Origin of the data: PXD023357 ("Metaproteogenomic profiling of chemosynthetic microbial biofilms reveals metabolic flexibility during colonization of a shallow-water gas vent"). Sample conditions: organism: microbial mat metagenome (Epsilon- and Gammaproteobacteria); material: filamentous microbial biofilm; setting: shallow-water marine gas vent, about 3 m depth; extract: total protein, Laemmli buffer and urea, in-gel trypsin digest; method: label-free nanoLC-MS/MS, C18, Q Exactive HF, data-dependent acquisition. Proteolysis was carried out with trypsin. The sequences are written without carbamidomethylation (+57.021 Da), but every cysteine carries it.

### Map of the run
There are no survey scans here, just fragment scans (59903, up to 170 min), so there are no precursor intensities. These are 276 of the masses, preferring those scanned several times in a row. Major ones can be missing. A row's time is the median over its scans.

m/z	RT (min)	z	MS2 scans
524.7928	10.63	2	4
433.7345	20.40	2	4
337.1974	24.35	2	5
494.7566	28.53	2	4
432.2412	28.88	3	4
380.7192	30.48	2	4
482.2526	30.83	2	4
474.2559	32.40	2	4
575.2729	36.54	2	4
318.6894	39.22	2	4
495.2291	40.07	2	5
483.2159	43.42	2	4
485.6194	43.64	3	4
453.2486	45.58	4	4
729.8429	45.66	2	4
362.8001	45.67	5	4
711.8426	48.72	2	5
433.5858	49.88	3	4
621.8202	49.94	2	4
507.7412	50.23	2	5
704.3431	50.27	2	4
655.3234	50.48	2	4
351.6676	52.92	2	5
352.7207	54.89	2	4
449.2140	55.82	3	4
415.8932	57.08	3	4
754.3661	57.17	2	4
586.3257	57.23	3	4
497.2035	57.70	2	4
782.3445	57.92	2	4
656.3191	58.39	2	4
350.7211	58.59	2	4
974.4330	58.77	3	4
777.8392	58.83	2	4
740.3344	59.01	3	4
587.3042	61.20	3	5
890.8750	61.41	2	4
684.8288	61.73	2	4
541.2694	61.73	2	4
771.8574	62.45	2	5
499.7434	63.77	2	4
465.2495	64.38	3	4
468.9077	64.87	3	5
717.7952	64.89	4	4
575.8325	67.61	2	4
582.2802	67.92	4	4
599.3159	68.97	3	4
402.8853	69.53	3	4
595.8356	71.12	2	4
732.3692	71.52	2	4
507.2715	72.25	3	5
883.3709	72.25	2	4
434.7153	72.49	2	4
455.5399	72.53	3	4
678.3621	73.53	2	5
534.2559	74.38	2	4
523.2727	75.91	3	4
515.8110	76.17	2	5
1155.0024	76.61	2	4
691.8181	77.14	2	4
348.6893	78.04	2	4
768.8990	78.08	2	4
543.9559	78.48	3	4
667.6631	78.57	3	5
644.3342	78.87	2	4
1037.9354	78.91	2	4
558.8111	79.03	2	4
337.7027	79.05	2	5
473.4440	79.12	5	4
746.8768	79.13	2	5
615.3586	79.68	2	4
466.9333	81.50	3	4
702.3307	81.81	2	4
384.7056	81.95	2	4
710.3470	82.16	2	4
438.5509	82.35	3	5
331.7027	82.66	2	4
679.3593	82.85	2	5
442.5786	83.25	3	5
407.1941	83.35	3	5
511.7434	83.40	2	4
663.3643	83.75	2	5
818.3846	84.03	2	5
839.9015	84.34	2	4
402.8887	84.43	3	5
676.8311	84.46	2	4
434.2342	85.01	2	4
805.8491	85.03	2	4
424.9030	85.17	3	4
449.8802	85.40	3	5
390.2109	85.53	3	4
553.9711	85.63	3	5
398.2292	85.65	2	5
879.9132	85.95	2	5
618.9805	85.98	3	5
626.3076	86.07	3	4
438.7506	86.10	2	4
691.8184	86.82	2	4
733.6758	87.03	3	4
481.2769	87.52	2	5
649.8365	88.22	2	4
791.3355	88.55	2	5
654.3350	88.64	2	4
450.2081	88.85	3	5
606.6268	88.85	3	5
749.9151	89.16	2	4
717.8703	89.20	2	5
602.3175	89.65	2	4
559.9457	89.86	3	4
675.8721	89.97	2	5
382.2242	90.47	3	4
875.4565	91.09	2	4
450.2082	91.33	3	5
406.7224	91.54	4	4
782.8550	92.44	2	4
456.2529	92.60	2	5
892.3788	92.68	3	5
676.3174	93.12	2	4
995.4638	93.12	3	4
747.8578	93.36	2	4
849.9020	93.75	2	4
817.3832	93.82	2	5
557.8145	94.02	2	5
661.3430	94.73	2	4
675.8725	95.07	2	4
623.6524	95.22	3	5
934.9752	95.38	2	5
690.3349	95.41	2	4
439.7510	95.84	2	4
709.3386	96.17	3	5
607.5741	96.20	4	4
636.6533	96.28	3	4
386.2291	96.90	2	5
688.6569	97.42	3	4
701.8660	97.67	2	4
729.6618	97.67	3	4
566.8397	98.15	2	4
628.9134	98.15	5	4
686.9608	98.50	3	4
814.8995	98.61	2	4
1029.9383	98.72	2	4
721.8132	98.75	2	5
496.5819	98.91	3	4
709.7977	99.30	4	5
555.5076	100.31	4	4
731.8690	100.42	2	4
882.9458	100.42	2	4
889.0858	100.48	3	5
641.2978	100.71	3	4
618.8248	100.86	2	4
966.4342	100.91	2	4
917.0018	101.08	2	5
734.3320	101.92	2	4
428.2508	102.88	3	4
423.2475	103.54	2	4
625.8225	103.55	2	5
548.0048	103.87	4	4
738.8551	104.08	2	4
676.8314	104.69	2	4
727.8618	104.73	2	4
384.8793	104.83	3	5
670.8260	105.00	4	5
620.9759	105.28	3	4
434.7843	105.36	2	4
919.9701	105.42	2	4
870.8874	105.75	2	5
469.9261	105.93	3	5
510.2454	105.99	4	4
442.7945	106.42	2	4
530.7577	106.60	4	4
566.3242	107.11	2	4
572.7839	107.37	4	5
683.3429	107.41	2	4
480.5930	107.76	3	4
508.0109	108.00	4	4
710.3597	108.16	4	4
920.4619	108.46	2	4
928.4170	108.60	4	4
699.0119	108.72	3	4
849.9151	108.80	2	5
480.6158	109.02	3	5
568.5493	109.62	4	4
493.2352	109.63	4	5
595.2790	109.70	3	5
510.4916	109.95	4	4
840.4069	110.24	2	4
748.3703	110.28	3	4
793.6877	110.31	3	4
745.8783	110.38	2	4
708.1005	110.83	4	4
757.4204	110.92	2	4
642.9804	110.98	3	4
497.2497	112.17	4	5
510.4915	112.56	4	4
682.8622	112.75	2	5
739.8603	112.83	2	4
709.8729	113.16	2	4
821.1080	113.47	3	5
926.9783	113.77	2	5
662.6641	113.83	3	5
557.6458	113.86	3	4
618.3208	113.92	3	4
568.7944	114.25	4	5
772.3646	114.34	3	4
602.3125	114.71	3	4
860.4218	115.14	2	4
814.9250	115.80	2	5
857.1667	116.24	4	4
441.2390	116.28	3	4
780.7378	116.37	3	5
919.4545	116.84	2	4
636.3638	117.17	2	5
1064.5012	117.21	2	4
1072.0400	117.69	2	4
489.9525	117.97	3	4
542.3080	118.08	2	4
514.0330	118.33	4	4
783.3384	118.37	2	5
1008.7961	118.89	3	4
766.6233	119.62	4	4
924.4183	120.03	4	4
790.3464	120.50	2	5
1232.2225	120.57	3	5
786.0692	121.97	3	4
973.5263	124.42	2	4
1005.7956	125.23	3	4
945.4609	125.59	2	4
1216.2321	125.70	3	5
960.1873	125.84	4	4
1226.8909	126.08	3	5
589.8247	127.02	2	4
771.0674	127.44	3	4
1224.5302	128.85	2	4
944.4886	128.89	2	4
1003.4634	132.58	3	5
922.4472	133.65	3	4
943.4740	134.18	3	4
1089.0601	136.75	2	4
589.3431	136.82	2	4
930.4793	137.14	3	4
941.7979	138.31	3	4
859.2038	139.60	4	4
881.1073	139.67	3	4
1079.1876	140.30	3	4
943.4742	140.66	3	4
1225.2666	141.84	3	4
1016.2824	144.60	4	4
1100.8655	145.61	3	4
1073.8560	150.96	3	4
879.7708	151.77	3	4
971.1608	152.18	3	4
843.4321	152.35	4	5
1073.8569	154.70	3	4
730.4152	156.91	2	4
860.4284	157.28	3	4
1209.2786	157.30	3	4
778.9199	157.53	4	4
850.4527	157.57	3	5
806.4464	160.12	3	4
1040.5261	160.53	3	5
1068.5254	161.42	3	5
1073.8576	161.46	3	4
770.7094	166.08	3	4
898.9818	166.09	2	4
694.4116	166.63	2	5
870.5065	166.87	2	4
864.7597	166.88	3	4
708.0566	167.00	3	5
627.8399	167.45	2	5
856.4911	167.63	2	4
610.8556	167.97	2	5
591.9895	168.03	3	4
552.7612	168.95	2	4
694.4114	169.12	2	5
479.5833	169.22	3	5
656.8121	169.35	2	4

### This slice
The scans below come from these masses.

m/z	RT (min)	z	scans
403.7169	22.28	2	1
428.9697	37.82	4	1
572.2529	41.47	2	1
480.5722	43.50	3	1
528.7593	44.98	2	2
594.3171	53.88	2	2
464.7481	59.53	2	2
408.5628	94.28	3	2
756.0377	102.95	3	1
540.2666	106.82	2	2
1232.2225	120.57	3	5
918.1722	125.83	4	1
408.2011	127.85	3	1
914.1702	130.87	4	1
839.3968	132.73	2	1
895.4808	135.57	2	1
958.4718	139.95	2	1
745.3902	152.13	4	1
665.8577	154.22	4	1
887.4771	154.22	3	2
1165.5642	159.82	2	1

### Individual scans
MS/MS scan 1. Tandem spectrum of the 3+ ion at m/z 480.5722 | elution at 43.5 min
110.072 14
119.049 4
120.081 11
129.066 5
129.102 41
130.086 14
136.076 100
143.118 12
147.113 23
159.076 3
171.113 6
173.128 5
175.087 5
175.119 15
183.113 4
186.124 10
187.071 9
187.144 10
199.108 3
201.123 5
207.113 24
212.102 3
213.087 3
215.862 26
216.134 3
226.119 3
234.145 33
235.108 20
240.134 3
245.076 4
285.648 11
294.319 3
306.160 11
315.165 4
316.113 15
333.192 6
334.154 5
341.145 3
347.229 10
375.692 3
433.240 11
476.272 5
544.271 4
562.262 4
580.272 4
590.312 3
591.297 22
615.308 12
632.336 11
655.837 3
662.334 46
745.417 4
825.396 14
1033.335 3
What it could be: {"GKETQAYADEISK": "high"}
Fragment annotation: 147.11 -> y1 | 234.15 -> y2 | 347.23 -> y3 | 476.27 -> y4 | 591.30 -> y5 | 662.33 -> y6 | 825.40 -> y7 | 186.12 -> b2 | 315.17 -> b3 | 544.27 -> b5 | 615.31 -> b6 | 129.10 -> y1-H2O | 130.09 -> y1-NH3 | 216.13 -> y2-H2O | 159.08 -> internal-AD-CO | 173.13 -> internal-IS-CO | 183.11 -> internal-IS-H2O | 187.07 -> internal-AD | 201.12 -> internal-IS | 207.11 -> internal-AY-CO | 235.11 -> internal-AY | 245.08 -> internal-DE | 316.11 -> internal-ADE | 136.08 -> Y immonium

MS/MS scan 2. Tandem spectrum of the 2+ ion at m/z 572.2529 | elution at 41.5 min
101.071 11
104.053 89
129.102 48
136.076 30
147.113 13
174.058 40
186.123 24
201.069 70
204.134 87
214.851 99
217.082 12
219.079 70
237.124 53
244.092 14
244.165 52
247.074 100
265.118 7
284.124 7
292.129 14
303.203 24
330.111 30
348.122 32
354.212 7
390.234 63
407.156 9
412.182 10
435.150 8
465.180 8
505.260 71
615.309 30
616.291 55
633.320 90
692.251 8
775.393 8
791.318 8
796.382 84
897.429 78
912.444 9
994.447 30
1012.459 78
What it could be: {"MDTYQDSVGK": "high"}
Fragment annotation: 147.11 -> y1 | 204.13 -> y2 | 303.20 -> y3 | 390.23 -> y4 | 505.26 -> y5 | 633.32 -> y6 | 796.38 -> y7 | 897.43 -> y8 | 1012.46 -> y9 | 247.07 -> b2 | 348.12 -> b3 | 129.10 -> y1-H2O | 186.12 -> y2-H2O | 615.31 -> y6-H2O | 616.29 -> y6-NH3 | 994.45 -> y9-H2O | 330.11 -> b3-H2O | 219.08 -> a2 | 217.08 -> internal-DT | 237.12 -> internal-TY-CO | 244.09 -> internal-QD | 265.12 -> internal-TY | 292.13 -> internal-YQ | 407.16 -> internal-YQD | 101.07 -> Q immonium | 104.05 -> M immonium | 136.08 -> Y immonium

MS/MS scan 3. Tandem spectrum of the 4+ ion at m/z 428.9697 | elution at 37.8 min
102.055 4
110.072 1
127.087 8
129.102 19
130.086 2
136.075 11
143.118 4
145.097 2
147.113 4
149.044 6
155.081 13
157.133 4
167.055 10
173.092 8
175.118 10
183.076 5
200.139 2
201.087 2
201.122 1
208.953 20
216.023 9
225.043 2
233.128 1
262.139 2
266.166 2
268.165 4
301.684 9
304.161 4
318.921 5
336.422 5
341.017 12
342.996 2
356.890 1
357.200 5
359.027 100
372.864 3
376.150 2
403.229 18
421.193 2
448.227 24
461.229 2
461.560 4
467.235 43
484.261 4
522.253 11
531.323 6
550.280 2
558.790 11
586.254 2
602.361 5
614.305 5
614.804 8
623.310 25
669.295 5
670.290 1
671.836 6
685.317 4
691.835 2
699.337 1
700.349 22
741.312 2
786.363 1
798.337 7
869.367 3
What it could be: {"EAIGPENRDEAKVER": "high"}
Fragment annotation: 175.12 -> y1 | 304.16 -> y2 | 403.23 -> y3 | 531.32 -> y4 | 266.17 -> y4++ | 602.36 -> y5 | 301.68 -> y5++ | 558.79 -> y9++ | 372.86 -> y9+++ | 623.31 -> y10++ | 671.84 -> y11++ | 448.23 -> y11+++ | 700.35 -> y12++ | 467.24 -> y12+++ | 201.09 -> b2 | 357.20 -> y6-H2O++ | 550.28 -> y9-NH3++ | 614.31 -> y10-H2O++ | 614.80 -> y10-NH3++ | 691.84 -> y12-NH3++ | 183.08 -> b2-H2O | 102.06 -> a1 | 173.09 -> a2 | 127.09 -> internal-GP-CO | 155.08 -> internal-GP | 200.14 -> internal-AK | 268.17 -> internal-IGP | 741.31 -> internal-PENRDE

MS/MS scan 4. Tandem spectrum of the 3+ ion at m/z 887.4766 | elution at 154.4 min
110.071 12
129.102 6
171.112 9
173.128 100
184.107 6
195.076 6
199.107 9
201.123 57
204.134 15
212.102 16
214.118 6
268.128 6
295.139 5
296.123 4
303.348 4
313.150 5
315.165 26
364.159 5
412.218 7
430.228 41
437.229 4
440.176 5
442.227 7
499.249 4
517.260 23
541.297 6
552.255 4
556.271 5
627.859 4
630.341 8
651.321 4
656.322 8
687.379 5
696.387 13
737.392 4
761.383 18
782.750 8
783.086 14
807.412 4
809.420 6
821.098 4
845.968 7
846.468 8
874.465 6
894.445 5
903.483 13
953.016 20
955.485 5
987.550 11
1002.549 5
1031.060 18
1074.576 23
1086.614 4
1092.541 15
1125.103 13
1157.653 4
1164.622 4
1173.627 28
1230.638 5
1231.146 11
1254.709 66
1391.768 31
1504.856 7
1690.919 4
What it could be: {"TVNPTSGVVDWIHPAVLIMLSPEGK": "high"}
Fragment annotation: 204.13 -> y2 | 430.23 -> y4 | 517.26 -> y5 | 630.34 -> y6 | 761.38 -> y7 | 874.47 -> y8 | 987.55 -> y9 | 1086.61 -> y10 | 1157.65 -> y11 | 1254.71 -> y12 | 627.86 -> y12++ | 1391.77 -> y13 | 696.39 -> y13++ | 1504.86 -> y14 | 1690.92 -> y15 | 845.97 -> y15++ | 903.48 -> y16++ | 953.02 -> y17++ | 1002.55 -> y18++ | 1031.06 -> y19++ | 1074.58 -> y20++ | 1125.10 -> y21++ | 1173.63 -> y22++ | 782.75 -> y22+++ | 1230.64 -> y23++ | 201.12 -> b2 | 315.17 -> b3 | 412.22 -> b4 | 1164.62 -> b22++ | 129.10 -> y1-H2O | 499.25 -> y5-H2O | 687.38 -> y13-H2O++ | 173.13 -> a2 | 171.11 -> internal-AV | 184.11 -> internal-NP-CO | 199.11 -> internal-PT | 212.10 -> internal-NP | 214.12 -> internal-VN | 295.14 -> internal-NPT-H2O | 313.15 -> internal-NPT | 437.23 -> internal-WIH | 442.23 -> internal-PTSGV | 541.30 -> internal-PTSGVV | 552.26 -> internal-DWIH | 110.07 -> H immonium | 783.09 -> y22+++ isotope | 846.47 -> y15++ isotope | 1231.15 -> y23++ isotope

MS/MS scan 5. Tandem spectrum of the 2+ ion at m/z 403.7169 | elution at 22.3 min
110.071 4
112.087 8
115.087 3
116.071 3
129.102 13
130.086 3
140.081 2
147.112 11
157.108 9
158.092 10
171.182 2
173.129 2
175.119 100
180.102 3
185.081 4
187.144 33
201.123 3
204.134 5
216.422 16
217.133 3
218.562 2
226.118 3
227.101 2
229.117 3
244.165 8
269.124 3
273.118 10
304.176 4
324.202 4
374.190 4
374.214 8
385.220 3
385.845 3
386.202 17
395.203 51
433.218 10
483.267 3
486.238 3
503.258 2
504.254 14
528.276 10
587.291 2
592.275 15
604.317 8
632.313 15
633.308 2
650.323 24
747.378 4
What it could be: {"RFEAAGR": "fairly high"}
Fragment annotation: 175.12 -> y1 | 374.21 -> y4 | 503.26 -> y5 | 650.32 -> y6 | 304.18 -> b2 | 433.22 -> b3 | 504.25 -> b4 | 632.31 -> b6 | 157.11 -> y1-H2O | 158.09 -> y1-NH3 | 604.32 -> a6 | 395.20 -> p-NH3++ | 112.09 -> R-NH3 immonium

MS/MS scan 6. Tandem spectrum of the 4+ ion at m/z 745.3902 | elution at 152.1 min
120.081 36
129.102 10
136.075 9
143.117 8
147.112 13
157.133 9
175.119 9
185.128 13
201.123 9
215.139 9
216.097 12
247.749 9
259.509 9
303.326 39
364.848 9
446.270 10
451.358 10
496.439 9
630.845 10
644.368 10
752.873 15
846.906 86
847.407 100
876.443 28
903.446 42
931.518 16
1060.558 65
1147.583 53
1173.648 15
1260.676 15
What it could be: {"YKS(+27.99)LQDIIAILGMDELSEEDKLTVAR": "very low", "(+27.99)-YKSLQDIIAILGMDELSEEDKLTVAR": "very low"}
Fragment annotation (top candidate): 175.12 -> y1 | 446.27 -> y4 | 931.52 -> y8 | 1147.58 -> y10 | 1260.68 -> y11 | 630.85 -> y11++ | 752.87 -> y13++ | 846.91 -> y15++ | 903.45 -> y16++ | 876.44 -> b7 | 1060.56 -> b9 | 1173.65 -> b10 | 157.13 -> internal-IA-CO | 185.13 -> internal-IA | 201.12 -> internal-LS | 215.14 -> internal-LT | 136.08 -> Y immonium | 847.41 -> y15++ isotope

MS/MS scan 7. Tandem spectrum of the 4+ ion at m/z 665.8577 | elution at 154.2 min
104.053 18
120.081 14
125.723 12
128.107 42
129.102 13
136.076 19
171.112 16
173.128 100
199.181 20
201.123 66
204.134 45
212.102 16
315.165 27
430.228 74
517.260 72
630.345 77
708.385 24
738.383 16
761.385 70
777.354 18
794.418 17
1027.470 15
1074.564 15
Same neutral mass as scan 4, in a different charge state and at about the same time. Shared peaks include scan 4's b2, b3, y2, y4, y5, y6 and y7.
What it could be: {"TVNPTSGVVDWIHPAVLIMLSPEGK": "fairly high"}
Fragment annotation: 204.13 -> y2 | 430.23 -> y4 | 517.26 -> y5 | 630.35 -> y6 | 761.39 -> y7 | 201.12 -> b2 | 315.17 -> b3 | 129.10 -> y1-H2O | 173.13 -> a2 | 171.11 -> internal-AV | 212.10 -> internal-NP | 104.05 -> M immonium

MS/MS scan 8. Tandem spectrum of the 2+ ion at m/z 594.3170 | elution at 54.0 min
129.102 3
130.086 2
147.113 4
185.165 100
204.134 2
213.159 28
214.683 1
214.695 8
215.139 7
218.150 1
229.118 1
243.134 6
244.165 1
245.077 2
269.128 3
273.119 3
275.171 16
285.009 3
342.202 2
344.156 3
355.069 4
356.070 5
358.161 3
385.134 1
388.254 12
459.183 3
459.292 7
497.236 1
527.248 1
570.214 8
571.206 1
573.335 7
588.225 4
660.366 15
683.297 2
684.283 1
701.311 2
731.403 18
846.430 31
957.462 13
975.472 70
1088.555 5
What it could be: {"VIEDASNALGAK": "high"}
Fragment annotation: 147.11 -> y1 | 218.15 -> y2 | 275.17 -> y3 | 388.25 -> y4 | 459.29 -> y5 | 573.34 -> y6 | 660.37 -> y7 | 731.40 -> y8 | 846.43 -> y9 | 975.47 -> y10 | 1088.56 -> y11 | 213.16 -> b2 | 342.20 -> b3 | 129.10 -> y1-H2O | 130.09 -> y1-NH3 | 957.46 -> y10-H2O | 185.17 -> a2 | 215.14 -> internal-IE-CO | 243.13 -> internal-IE | 245.08 -> internal-ED | 273.12 -> internal-ASN | 344.16 -> internal-ASNA | 358.16 -> internal-IED

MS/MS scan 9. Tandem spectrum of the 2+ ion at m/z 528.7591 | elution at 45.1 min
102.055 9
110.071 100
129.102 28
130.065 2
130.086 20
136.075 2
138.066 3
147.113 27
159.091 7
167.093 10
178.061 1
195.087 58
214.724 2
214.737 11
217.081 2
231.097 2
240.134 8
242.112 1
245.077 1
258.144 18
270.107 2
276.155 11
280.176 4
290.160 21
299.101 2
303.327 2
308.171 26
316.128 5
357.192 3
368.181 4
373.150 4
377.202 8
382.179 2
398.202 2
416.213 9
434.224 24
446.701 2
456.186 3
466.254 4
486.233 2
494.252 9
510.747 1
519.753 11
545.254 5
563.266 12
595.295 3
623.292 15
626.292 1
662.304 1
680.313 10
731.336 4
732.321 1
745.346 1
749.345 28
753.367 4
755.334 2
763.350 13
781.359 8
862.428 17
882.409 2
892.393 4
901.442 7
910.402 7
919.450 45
What it could be: {"HGIWEGTEK": "high"}
Fragment annotation: 147.11 -> y1 | 276.16 -> y2 | 377.20 -> y3 | 434.22 -> y4 | 563.27 -> y5 | 749.35 -> y6 | 862.43 -> y7 | 919.45 -> y8 | 195.09 -> b2 | 308.17 -> b3 | 494.25 -> b4 | 623.29 -> b5 | 680.31 -> b6 | 781.36 -> b7 | 910.40 -> b8 | 129.10 -> y1-H2O | 130.09 -> y1-NH3 | 258.14 -> y2-H2O | 416.21 -> y4-H2O | 545.25 -> y5-H2O | 731.34 -> y6-H2O | 732.32 -> y6-NH3 | 901.44 -> y8-H2O | 290.16 -> b3-H2O | 662.30 -> b6-H2O | 763.35 -> b7-H2O | 382.18 -> b7-H2O++ | 892.39 -> b8-H2O | 446.70 -> b8-H2O++ | 167.09 -> a2 | 280.18 -> a3 | 466.25 -> a4 | 595.30 -> a5 | 753.37 -> a7 | 882.41 -> a8 | 519.75 -> p-H2O++ | 231.10 -> internal-TE | 316.13 -> internal-WE | 357.19 -> internal-GIW | 373.15 -> internal-WEG | 486.23 -> internal-GIWE | 102.06 -> E immonium | 110.07 -> H immonium | 159.09 -> W immonium

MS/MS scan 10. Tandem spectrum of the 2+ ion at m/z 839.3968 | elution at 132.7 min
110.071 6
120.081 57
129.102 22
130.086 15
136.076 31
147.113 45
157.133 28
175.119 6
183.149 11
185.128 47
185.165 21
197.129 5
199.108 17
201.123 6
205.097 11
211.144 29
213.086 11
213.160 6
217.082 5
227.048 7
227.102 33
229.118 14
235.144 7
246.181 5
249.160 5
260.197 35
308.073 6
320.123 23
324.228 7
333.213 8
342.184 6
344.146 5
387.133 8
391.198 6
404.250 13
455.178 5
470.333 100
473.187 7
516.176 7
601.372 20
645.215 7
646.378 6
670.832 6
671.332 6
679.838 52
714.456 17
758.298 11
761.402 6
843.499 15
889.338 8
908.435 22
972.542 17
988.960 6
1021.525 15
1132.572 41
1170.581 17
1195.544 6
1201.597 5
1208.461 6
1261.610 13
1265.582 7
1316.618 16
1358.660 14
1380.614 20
What it could be: {"FGDPECEELMPLIK": "high"}
Fragment annotation: 147.11 -> y1 | 260.20 -> y2 | 470.33 -> y4 | 601.37 -> y5 | 714.46 -> y6 | 843.50 -> y7 | 972.54 -> y8 | 1132.57 -> y9 | 1261.61 -> y10 | 1358.66 -> y11 | 679.84 -> y11++ | 205.10 -> b2 | 320.12 -> b3 | 1208.46 -> b10 | 129.10 -> y1-H2O | 130.09 -> y1-NH3 | 670.83 -> y11-H2O++ | 183.15 -> internal-PL-CO | 199.11 -> internal-PE-CO | 211.14 -> internal-PL | 213.09 -> internal-DP | 227.10 -> internal-PE | 324.23 -> internal-PLI | 342.18 -> internal-LMP | 387.13 -> internal-PEC | 516.18 -> internal-PECE | 645.22 -> internal-PECEE | 758.30 -> internal-PECEEL | 120.08 -> F immonium | 671.33 -> y11-H2O++ isotope

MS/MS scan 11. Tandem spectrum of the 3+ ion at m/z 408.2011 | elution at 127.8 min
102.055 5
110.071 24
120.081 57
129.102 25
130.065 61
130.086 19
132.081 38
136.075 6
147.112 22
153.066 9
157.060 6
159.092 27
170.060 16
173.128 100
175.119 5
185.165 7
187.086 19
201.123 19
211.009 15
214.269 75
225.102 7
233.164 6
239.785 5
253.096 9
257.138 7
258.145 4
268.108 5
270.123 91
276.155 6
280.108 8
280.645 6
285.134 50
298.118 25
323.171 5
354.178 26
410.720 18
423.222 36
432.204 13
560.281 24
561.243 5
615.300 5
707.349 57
What it could be: {"EWSLFHFEK": "low", "EWSIFHFEK": "low"}
Fragment annotation (top candidate): 147.11 -> y1 | 276.16 -> y2 | 423.22 -> y3 | 560.28 -> y4 | 280.65 -> y4++ | 707.35 -> y5 | 354.18 -> y5++ | 410.72 -> y6++ | 129.10 -> y1-H2O | 130.09 -> y1-NH3 | 258.15 -> y2-H2O | 298.12 -> b2-H2O | 102.06 -> a1 | 432.20 -> internal-FHF | 561.24 -> internal-FHFE | 110.07 -> H immonium | 120.08 -> F immonium | 159.09 -> W immonium

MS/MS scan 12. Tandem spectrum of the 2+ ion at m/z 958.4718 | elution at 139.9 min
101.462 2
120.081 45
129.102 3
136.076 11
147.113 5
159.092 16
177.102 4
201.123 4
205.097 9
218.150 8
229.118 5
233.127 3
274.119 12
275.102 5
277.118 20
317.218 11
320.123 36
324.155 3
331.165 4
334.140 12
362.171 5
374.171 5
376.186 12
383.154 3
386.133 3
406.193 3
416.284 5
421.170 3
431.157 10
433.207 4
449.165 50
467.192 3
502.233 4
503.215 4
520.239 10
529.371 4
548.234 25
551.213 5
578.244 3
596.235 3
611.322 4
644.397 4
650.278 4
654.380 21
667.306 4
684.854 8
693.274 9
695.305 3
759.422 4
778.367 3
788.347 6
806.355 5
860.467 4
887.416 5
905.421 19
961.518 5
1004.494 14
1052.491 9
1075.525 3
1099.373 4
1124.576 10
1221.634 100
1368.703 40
What it could be: {"DGFEVFPYTTDDLVVAK": "high"}
Fragment annotation: 147.11 -> y1 | 218.15 -> y2 | 317.22 -> y3 | 416.28 -> y4 | 529.37 -> y5 | 644.40 -> y6 | 759.42 -> y7 | 860.47 -> y8 | 961.52 -> y9 | 1124.58 -> y10 | 1221.63 -> y11 | 611.32 -> y11++ | 1368.70 -> y12 | 684.85 -> y12++ | 320.12 -> b3 | 449.17 -> b4 | 548.23 -> b5 | 695.31 -> b6 | 129.10 -> y1-H2O | 201.12 -> y2-NH3 | 431.16 -> b4-H2O | 421.17 -> a4 | 520.24 -> a5 | 667.31 -> a6 | 177.10 -> internal-GF-CO | 205.10 -> internal-GF | 229.12 -> internal-EV | 277.12 -> internal-FE | 334.14 -> internal-GFE | 362.17 -> internal-PYT | 376.19 -> internal-FEV | 433.21 -> internal-GFEV | 578.24 -> internal-PYTTD | 693.27 -> internal-PYTTDD | 120.08 -> F immonium | 136.08 -> Y immonium

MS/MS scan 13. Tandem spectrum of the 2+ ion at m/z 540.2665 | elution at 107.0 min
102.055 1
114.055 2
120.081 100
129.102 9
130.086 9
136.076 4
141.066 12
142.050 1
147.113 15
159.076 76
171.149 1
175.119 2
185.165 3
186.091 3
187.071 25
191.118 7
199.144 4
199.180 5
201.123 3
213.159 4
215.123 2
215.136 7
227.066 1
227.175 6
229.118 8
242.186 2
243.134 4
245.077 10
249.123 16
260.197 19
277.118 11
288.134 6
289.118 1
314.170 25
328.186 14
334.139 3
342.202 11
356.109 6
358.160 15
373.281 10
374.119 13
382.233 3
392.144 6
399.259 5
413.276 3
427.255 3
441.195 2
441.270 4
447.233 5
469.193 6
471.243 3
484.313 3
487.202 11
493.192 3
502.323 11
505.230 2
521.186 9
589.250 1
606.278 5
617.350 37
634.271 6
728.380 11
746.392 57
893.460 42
What it could be: {"DAFEDELLK": "high"}
Fragment annotation: 147.11 -> y1 | 260.20 -> y2 | 373.28 -> y3 | 502.32 -> y4 | 617.35 -> y5 | 746.39 -> y6 | 893.46 -> y7 | 447.23 -> y7++ | 187.07 -> b2 | 334.14 -> b3 | 129.10 -> y1-H2O | 130.09 -> y1-NH3 | 242.19 -> y2-H2O | 484.31 -> y4-H2O | 728.38 -> y6-H2O | 159.08 -> a2 | 199.18 -> internal-LL-CO | 227.07 -> internal-ED-H2O | 227.18 -> internal-LL | 243.13 -> internal-EL | 245.08 -> internal-ED | 249.12 -> internal-FE-CO | 277.12 -> internal-FE | 356.11 -> internal-EDE-H2O | 358.16 -> internal-DEL | 374.12 -> internal-EDE | 392.14 -> internal-FED | 471.24 -> internal-DELL | 487.20 -> internal-EDEL | 521.19 -> internal-FEDE | 102.06 -> E immonium | 120.08 -> F immonium

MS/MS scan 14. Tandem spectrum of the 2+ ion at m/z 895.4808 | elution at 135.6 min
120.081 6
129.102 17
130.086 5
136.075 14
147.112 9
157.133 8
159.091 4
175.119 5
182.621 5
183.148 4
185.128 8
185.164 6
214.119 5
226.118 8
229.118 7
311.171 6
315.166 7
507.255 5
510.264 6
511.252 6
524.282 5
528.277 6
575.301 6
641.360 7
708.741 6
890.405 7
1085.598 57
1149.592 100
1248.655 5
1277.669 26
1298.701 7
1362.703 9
What it could be: not identified

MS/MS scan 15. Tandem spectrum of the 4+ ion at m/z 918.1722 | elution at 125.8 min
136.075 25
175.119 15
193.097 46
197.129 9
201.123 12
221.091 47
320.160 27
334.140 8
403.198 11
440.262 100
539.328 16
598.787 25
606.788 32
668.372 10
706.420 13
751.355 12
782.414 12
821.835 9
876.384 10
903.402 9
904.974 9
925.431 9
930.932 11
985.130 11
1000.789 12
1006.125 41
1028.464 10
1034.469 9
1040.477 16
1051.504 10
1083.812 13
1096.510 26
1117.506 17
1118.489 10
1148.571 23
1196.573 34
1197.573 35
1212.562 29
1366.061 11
What it could be: {"GYVEM(+15.99)TPEDMAFSEPDPYKAPVPAMDNEVPPAR picked at isotope +3": "very low", "GYVEMTPEDM(+15.99)AFSEPDPYKAPVPAMDNEVPPAR picked at isotope +3": "very low", "GYVEMTPEDMAFSEPDPYKAPVPAM(+15.99)DNEVPPAR picked at isotope +3": "very low"}
Fragment annotation (top candidate): 175.12 -> y1 | 440.26 -> y4 | 539.33 -> y5 | 668.37 -> y6 | 782.41 -> y7 | 1196.57 -> y11 | 598.79 -> y11++ | 221.09 -> b2 | 320.16 -> b3 | 193.10 -> a2 | 197.13 -> internal-PV | 136.08 -> Y immonium | 1197.57 -> y11 isotope

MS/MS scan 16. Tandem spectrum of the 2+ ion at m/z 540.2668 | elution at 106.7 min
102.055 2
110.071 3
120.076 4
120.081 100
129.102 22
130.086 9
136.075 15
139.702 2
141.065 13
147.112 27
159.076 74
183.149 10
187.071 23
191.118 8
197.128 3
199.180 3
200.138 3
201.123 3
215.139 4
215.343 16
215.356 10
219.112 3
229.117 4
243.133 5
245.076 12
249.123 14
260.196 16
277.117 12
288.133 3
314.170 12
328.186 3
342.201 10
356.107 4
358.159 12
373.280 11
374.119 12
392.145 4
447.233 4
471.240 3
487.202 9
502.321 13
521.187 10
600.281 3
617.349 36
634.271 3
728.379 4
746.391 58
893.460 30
Same precursor as scan 13 and at about the same time. Shared peaks include that scan's y1, y2, y3, y4, y5, y6, y7 and y7++.
What it could be: {"DAFEDELLK": "high"}
Fragment annotation: 147.11 -> y1 | 260.20 -> y2 | 373.28 -> y3 | 502.32 -> y4 | 617.35 -> y5 | 746.39 -> y6 | 893.46 -> y7 | 447.23 -> y7++ | 187.07 -> b2 | 129.10 -> y1-H2O | 130.09 -> y1-NH3 | 728.38 -> y6-H2O | 159.08 -> a2 | 191.12 -> internal-AF-CO | 215.14 -> internal-EL-CO | 219.11 -> internal-AF | 243.13 -> internal-EL | 245.08 -> internal-ED | 249.12 -> internal-FE-CO | 277.12 -> internal-FE | 356.11 -> internal-EDE-H2O | 358.16 -> internal-DEL | 374.12 -> internal-EDE | 392.15 -> internal-FED | 471.24 -> internal-DELL | 487.20 -> internal-EDEL | 521.19 -> internal-FEDE | 102.06 -> E immonium | 120.08 -> F immonium

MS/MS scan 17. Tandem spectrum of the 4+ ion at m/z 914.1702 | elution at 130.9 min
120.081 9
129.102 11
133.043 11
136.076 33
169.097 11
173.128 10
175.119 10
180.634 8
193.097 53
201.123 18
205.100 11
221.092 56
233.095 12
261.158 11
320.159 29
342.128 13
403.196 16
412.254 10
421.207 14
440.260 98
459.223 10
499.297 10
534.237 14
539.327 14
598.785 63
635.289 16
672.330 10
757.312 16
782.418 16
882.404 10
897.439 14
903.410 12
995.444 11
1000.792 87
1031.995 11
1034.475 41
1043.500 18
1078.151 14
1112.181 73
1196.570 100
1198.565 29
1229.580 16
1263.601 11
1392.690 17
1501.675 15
What it could be: {"GYVEMTPEDMAFSEPDPYKAPVPAMDNEVPPAR picked at isotope +3": "fairly high"}
Fragment annotation: 175.12 -> y1 | 440.26 -> y4 | 539.33 -> y5 | 782.42 -> y7 | 897.44 -> y8 | 1196.57 -> y11 | 598.79 -> y11++ | 1392.69 -> y13 | 221.09 -> b2 | 320.16 -> b3 | 193.10 -> a2 | 169.10 -> internal-AP | 205.10 -> internal-MT-CO | 233.10 -> internal-MT | 342.13 -> internal-PED | 672.33 -> internal-PDPYKA | 120.08 -> F immonium | 136.08 -> Y immonium

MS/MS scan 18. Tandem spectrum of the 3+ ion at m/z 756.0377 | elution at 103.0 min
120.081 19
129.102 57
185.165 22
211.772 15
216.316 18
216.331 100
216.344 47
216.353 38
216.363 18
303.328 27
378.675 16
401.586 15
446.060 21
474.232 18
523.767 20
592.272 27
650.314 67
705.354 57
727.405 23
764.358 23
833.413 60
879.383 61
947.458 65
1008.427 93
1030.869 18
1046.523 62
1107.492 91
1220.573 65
What it could be: {"KANYDIQNVLVEDNPNYEK": "high"}
Fragment annotation: 650.31 -> y5 | 764.36 -> y6 | 879.38 -> y7 | 1008.43 -> y8 | 1107.49 -> y9 | 1220.57 -> y10 | 592.27 -> b5 | 705.35 -> b6 | 833.41 -> b7 | 947.46 -> b8 | 474.23 -> b8++ | 1046.52 -> b9 | 523.77 -> b9++ | 129.10 -> y1-H2O

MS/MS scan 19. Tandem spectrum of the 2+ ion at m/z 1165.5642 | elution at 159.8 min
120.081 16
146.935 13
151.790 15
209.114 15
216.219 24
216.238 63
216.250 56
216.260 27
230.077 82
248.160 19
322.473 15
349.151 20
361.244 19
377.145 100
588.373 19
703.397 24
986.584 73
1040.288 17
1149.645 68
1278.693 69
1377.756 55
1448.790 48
What it could be: {"DNFMSSAEAVEYGLIDQVLTK": "high"}
Fragment annotation: 248.16 -> y2 | 361.24 -> y3 | 588.37 -> y5 | 703.40 -> y6 | 986.58 -> y9 | 1149.65 -> y10 | 1278.69 -> y11 | 1377.76 -> y12 | 1448.79 -> y13 | 230.08 -> b2 | 377.15 -> b3 | 349.15 -> a3 | 120.08 -> F immonium

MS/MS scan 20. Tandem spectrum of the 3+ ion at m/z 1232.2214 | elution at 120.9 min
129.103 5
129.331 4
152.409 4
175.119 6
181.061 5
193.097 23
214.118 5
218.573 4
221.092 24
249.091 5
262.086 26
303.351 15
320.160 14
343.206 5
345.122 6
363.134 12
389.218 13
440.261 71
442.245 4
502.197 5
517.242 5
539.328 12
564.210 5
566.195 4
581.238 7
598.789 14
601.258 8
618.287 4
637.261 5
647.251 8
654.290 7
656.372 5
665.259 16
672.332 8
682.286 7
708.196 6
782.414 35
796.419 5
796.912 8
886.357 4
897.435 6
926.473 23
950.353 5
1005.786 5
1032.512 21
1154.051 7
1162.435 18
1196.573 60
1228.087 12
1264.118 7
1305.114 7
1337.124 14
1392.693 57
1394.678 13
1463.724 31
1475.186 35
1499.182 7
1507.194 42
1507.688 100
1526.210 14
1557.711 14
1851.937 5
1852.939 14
What it could be: {"GYVEMTPEDM(+15.99)AFS(+27.99)EPDPYKAPVPAMDNEVPPAR": "fairly high"}
Fragment annotation: 175.12 -> y1 | 343.21 -> y3 | 440.26 -> y4 | 539.33 -> y5 | 782.41 -> y7 | 897.44 -> y8 | 1196.57 -> y11 | 598.79 -> y11++ | 1392.69 -> y13 | 1463.72 -> y14 | 796.42 -> y15++ | 1851.94 -> y17 | 926.47 -> y17++ | 1032.51 -> y19++ | 1228.09 -> y22++ | 1337.12 -> y24++ | 1507.69 -> y27++ | 221.09 -> b2 | 320.16 -> b3 | 1305.11 -> y24-CH4SO++ | 193.10 -> a2 | 389.22 -> internal-PYK | 656.37 -> internal-PYKAPV | 672.33 -> internal-PDPYKA

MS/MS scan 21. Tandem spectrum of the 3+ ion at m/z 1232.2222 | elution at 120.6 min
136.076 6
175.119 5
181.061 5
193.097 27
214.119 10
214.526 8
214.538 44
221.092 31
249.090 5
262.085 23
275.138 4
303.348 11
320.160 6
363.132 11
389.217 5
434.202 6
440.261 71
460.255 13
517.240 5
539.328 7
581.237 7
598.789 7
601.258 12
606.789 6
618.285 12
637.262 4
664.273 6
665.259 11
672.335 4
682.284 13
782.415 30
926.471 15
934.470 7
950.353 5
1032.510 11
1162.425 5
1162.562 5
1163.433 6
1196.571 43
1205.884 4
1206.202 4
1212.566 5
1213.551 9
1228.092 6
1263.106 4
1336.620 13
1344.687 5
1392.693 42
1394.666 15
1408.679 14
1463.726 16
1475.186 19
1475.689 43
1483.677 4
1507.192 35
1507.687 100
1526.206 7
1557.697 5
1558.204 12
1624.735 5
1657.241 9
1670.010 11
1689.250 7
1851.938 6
What it could be: {"GYVEMTPEDM(+15.99)AFS(+27.99)EPDPYKAPVPAMDNEVPPAR": "very low"}
Fragment annotation: 175.12 -> y1 | 440.26 -> y4 | 539.33 -> y5 | 782.42 -> y7 | 1196.57 -> y11 | 598.79 -> y11++ | 1392.69 -> y13 | 1463.73 -> y14 | 1851.94 -> y17 | 926.47 -> y17++ | 1032.51 -> y19++ | 1228.09 -> y22++ | 1507.69 -> y27++ | 1558.20 -> y28++ | 221.09 -> b2 | 320.16 -> b3 | 1475.69 -> y27-CH4SO++ | 1526.21 -> y28-CH4SO++ | 193.10 -> a2 | 389.22 -> internal-PYK | 460.26 -> internal-PYKA | 672.34 -> internal-PDPYKA | 136.08 -> Y immonium

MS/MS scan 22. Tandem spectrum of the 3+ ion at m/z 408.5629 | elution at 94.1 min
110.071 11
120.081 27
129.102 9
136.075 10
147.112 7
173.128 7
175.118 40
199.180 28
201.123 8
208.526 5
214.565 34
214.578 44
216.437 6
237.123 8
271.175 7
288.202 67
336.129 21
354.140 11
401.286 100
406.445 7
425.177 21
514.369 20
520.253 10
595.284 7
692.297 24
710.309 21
What it could be: {"ESHALGDILIR": "high"}
Fragment annotation: 175.12 -> y1 | 288.20 -> y2 | 401.29 -> y3 | 514.37 -> y4 | 354.14 -> b3 | 425.18 -> b4 | 595.28 -> b6 | 710.31 -> b7 | 271.18 -> y2-NH3 | 336.13 -> b3-H2O | 520.25 -> b5-H2O | 692.30 -> b7-H2O | 110.07 -> H immonium

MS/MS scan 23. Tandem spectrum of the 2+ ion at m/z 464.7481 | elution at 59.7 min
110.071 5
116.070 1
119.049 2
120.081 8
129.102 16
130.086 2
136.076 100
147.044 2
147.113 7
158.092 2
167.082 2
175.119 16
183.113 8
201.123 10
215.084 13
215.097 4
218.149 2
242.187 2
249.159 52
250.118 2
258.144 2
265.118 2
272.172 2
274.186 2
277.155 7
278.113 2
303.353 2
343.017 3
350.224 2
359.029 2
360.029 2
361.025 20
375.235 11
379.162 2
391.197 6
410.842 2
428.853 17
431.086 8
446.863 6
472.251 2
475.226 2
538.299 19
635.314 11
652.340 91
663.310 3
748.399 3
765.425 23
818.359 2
What it could be: {"YLNYTVR": "high"}
Fragment annotation: 175.12 -> y1 | 274.19 -> y2 | 375.24 -> y3 | 538.30 -> y4 | 652.34 -> y5 | 765.43 -> y6 | 277.16 -> b2 | 391.20 -> b3 | 158.09 -> y1-NH3 | 635.31 -> y5-NH3 | 748.40 -> y6-NH3 | 249.16 -> a2 | 183.11 -> internal-TV-H2O | 201.12 -> internal-TV | 250.12 -> internal-NY-CO | 265.12 -> internal-YT | 278.11 -> internal-NY | 379.16 -> internal-NYT | 136.08 -> Y immonium

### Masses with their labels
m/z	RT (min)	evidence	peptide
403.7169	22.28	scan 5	RFEAAGR
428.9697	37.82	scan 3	EAIGPENRDEAKVER
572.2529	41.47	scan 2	MDTYQDSVGK
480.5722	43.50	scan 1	GKETQAYADEISK
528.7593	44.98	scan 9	HGIWEGTEK
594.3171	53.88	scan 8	VIEDASNALGAK
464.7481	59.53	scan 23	YLNYTVR
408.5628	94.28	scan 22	ESHALGDILIR
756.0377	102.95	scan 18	KANYDIQNVLVEDNPNYEK
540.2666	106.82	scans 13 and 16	DAFEDELLK
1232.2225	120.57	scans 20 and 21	GYVEMTPEDM(+15.99)AFS(+27.99)EPDPYKAPVPAMDNEVPPAR
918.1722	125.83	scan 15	GYVEM(+15.99)TPEDMAFSEPDPYKAPVPAMDNEVPPAR picked at isotope +3 (only a guess)
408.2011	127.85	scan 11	EWSLFHFEK (I or L uncertain)
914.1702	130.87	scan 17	GYVEMTPEDMAFSEPDPYKAPVPAMDNEVPPAR picked at isotope +3
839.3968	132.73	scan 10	FGDPECEELMPLIK
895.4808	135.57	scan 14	not assigned
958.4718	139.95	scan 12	DGFEVFPYTTDDLVVAK
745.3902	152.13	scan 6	YKS(+27.99)LQDIIAILGMDELSEEDKLTVAR (only a guess)
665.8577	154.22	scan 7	TVNPTSGVVDWIHPAVLIMLSPEGK
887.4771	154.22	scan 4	TVNPTSGVVDWIHPAVLIMLSPEGK
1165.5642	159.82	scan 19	DNFMSSAEAVEYGLIDQVLTK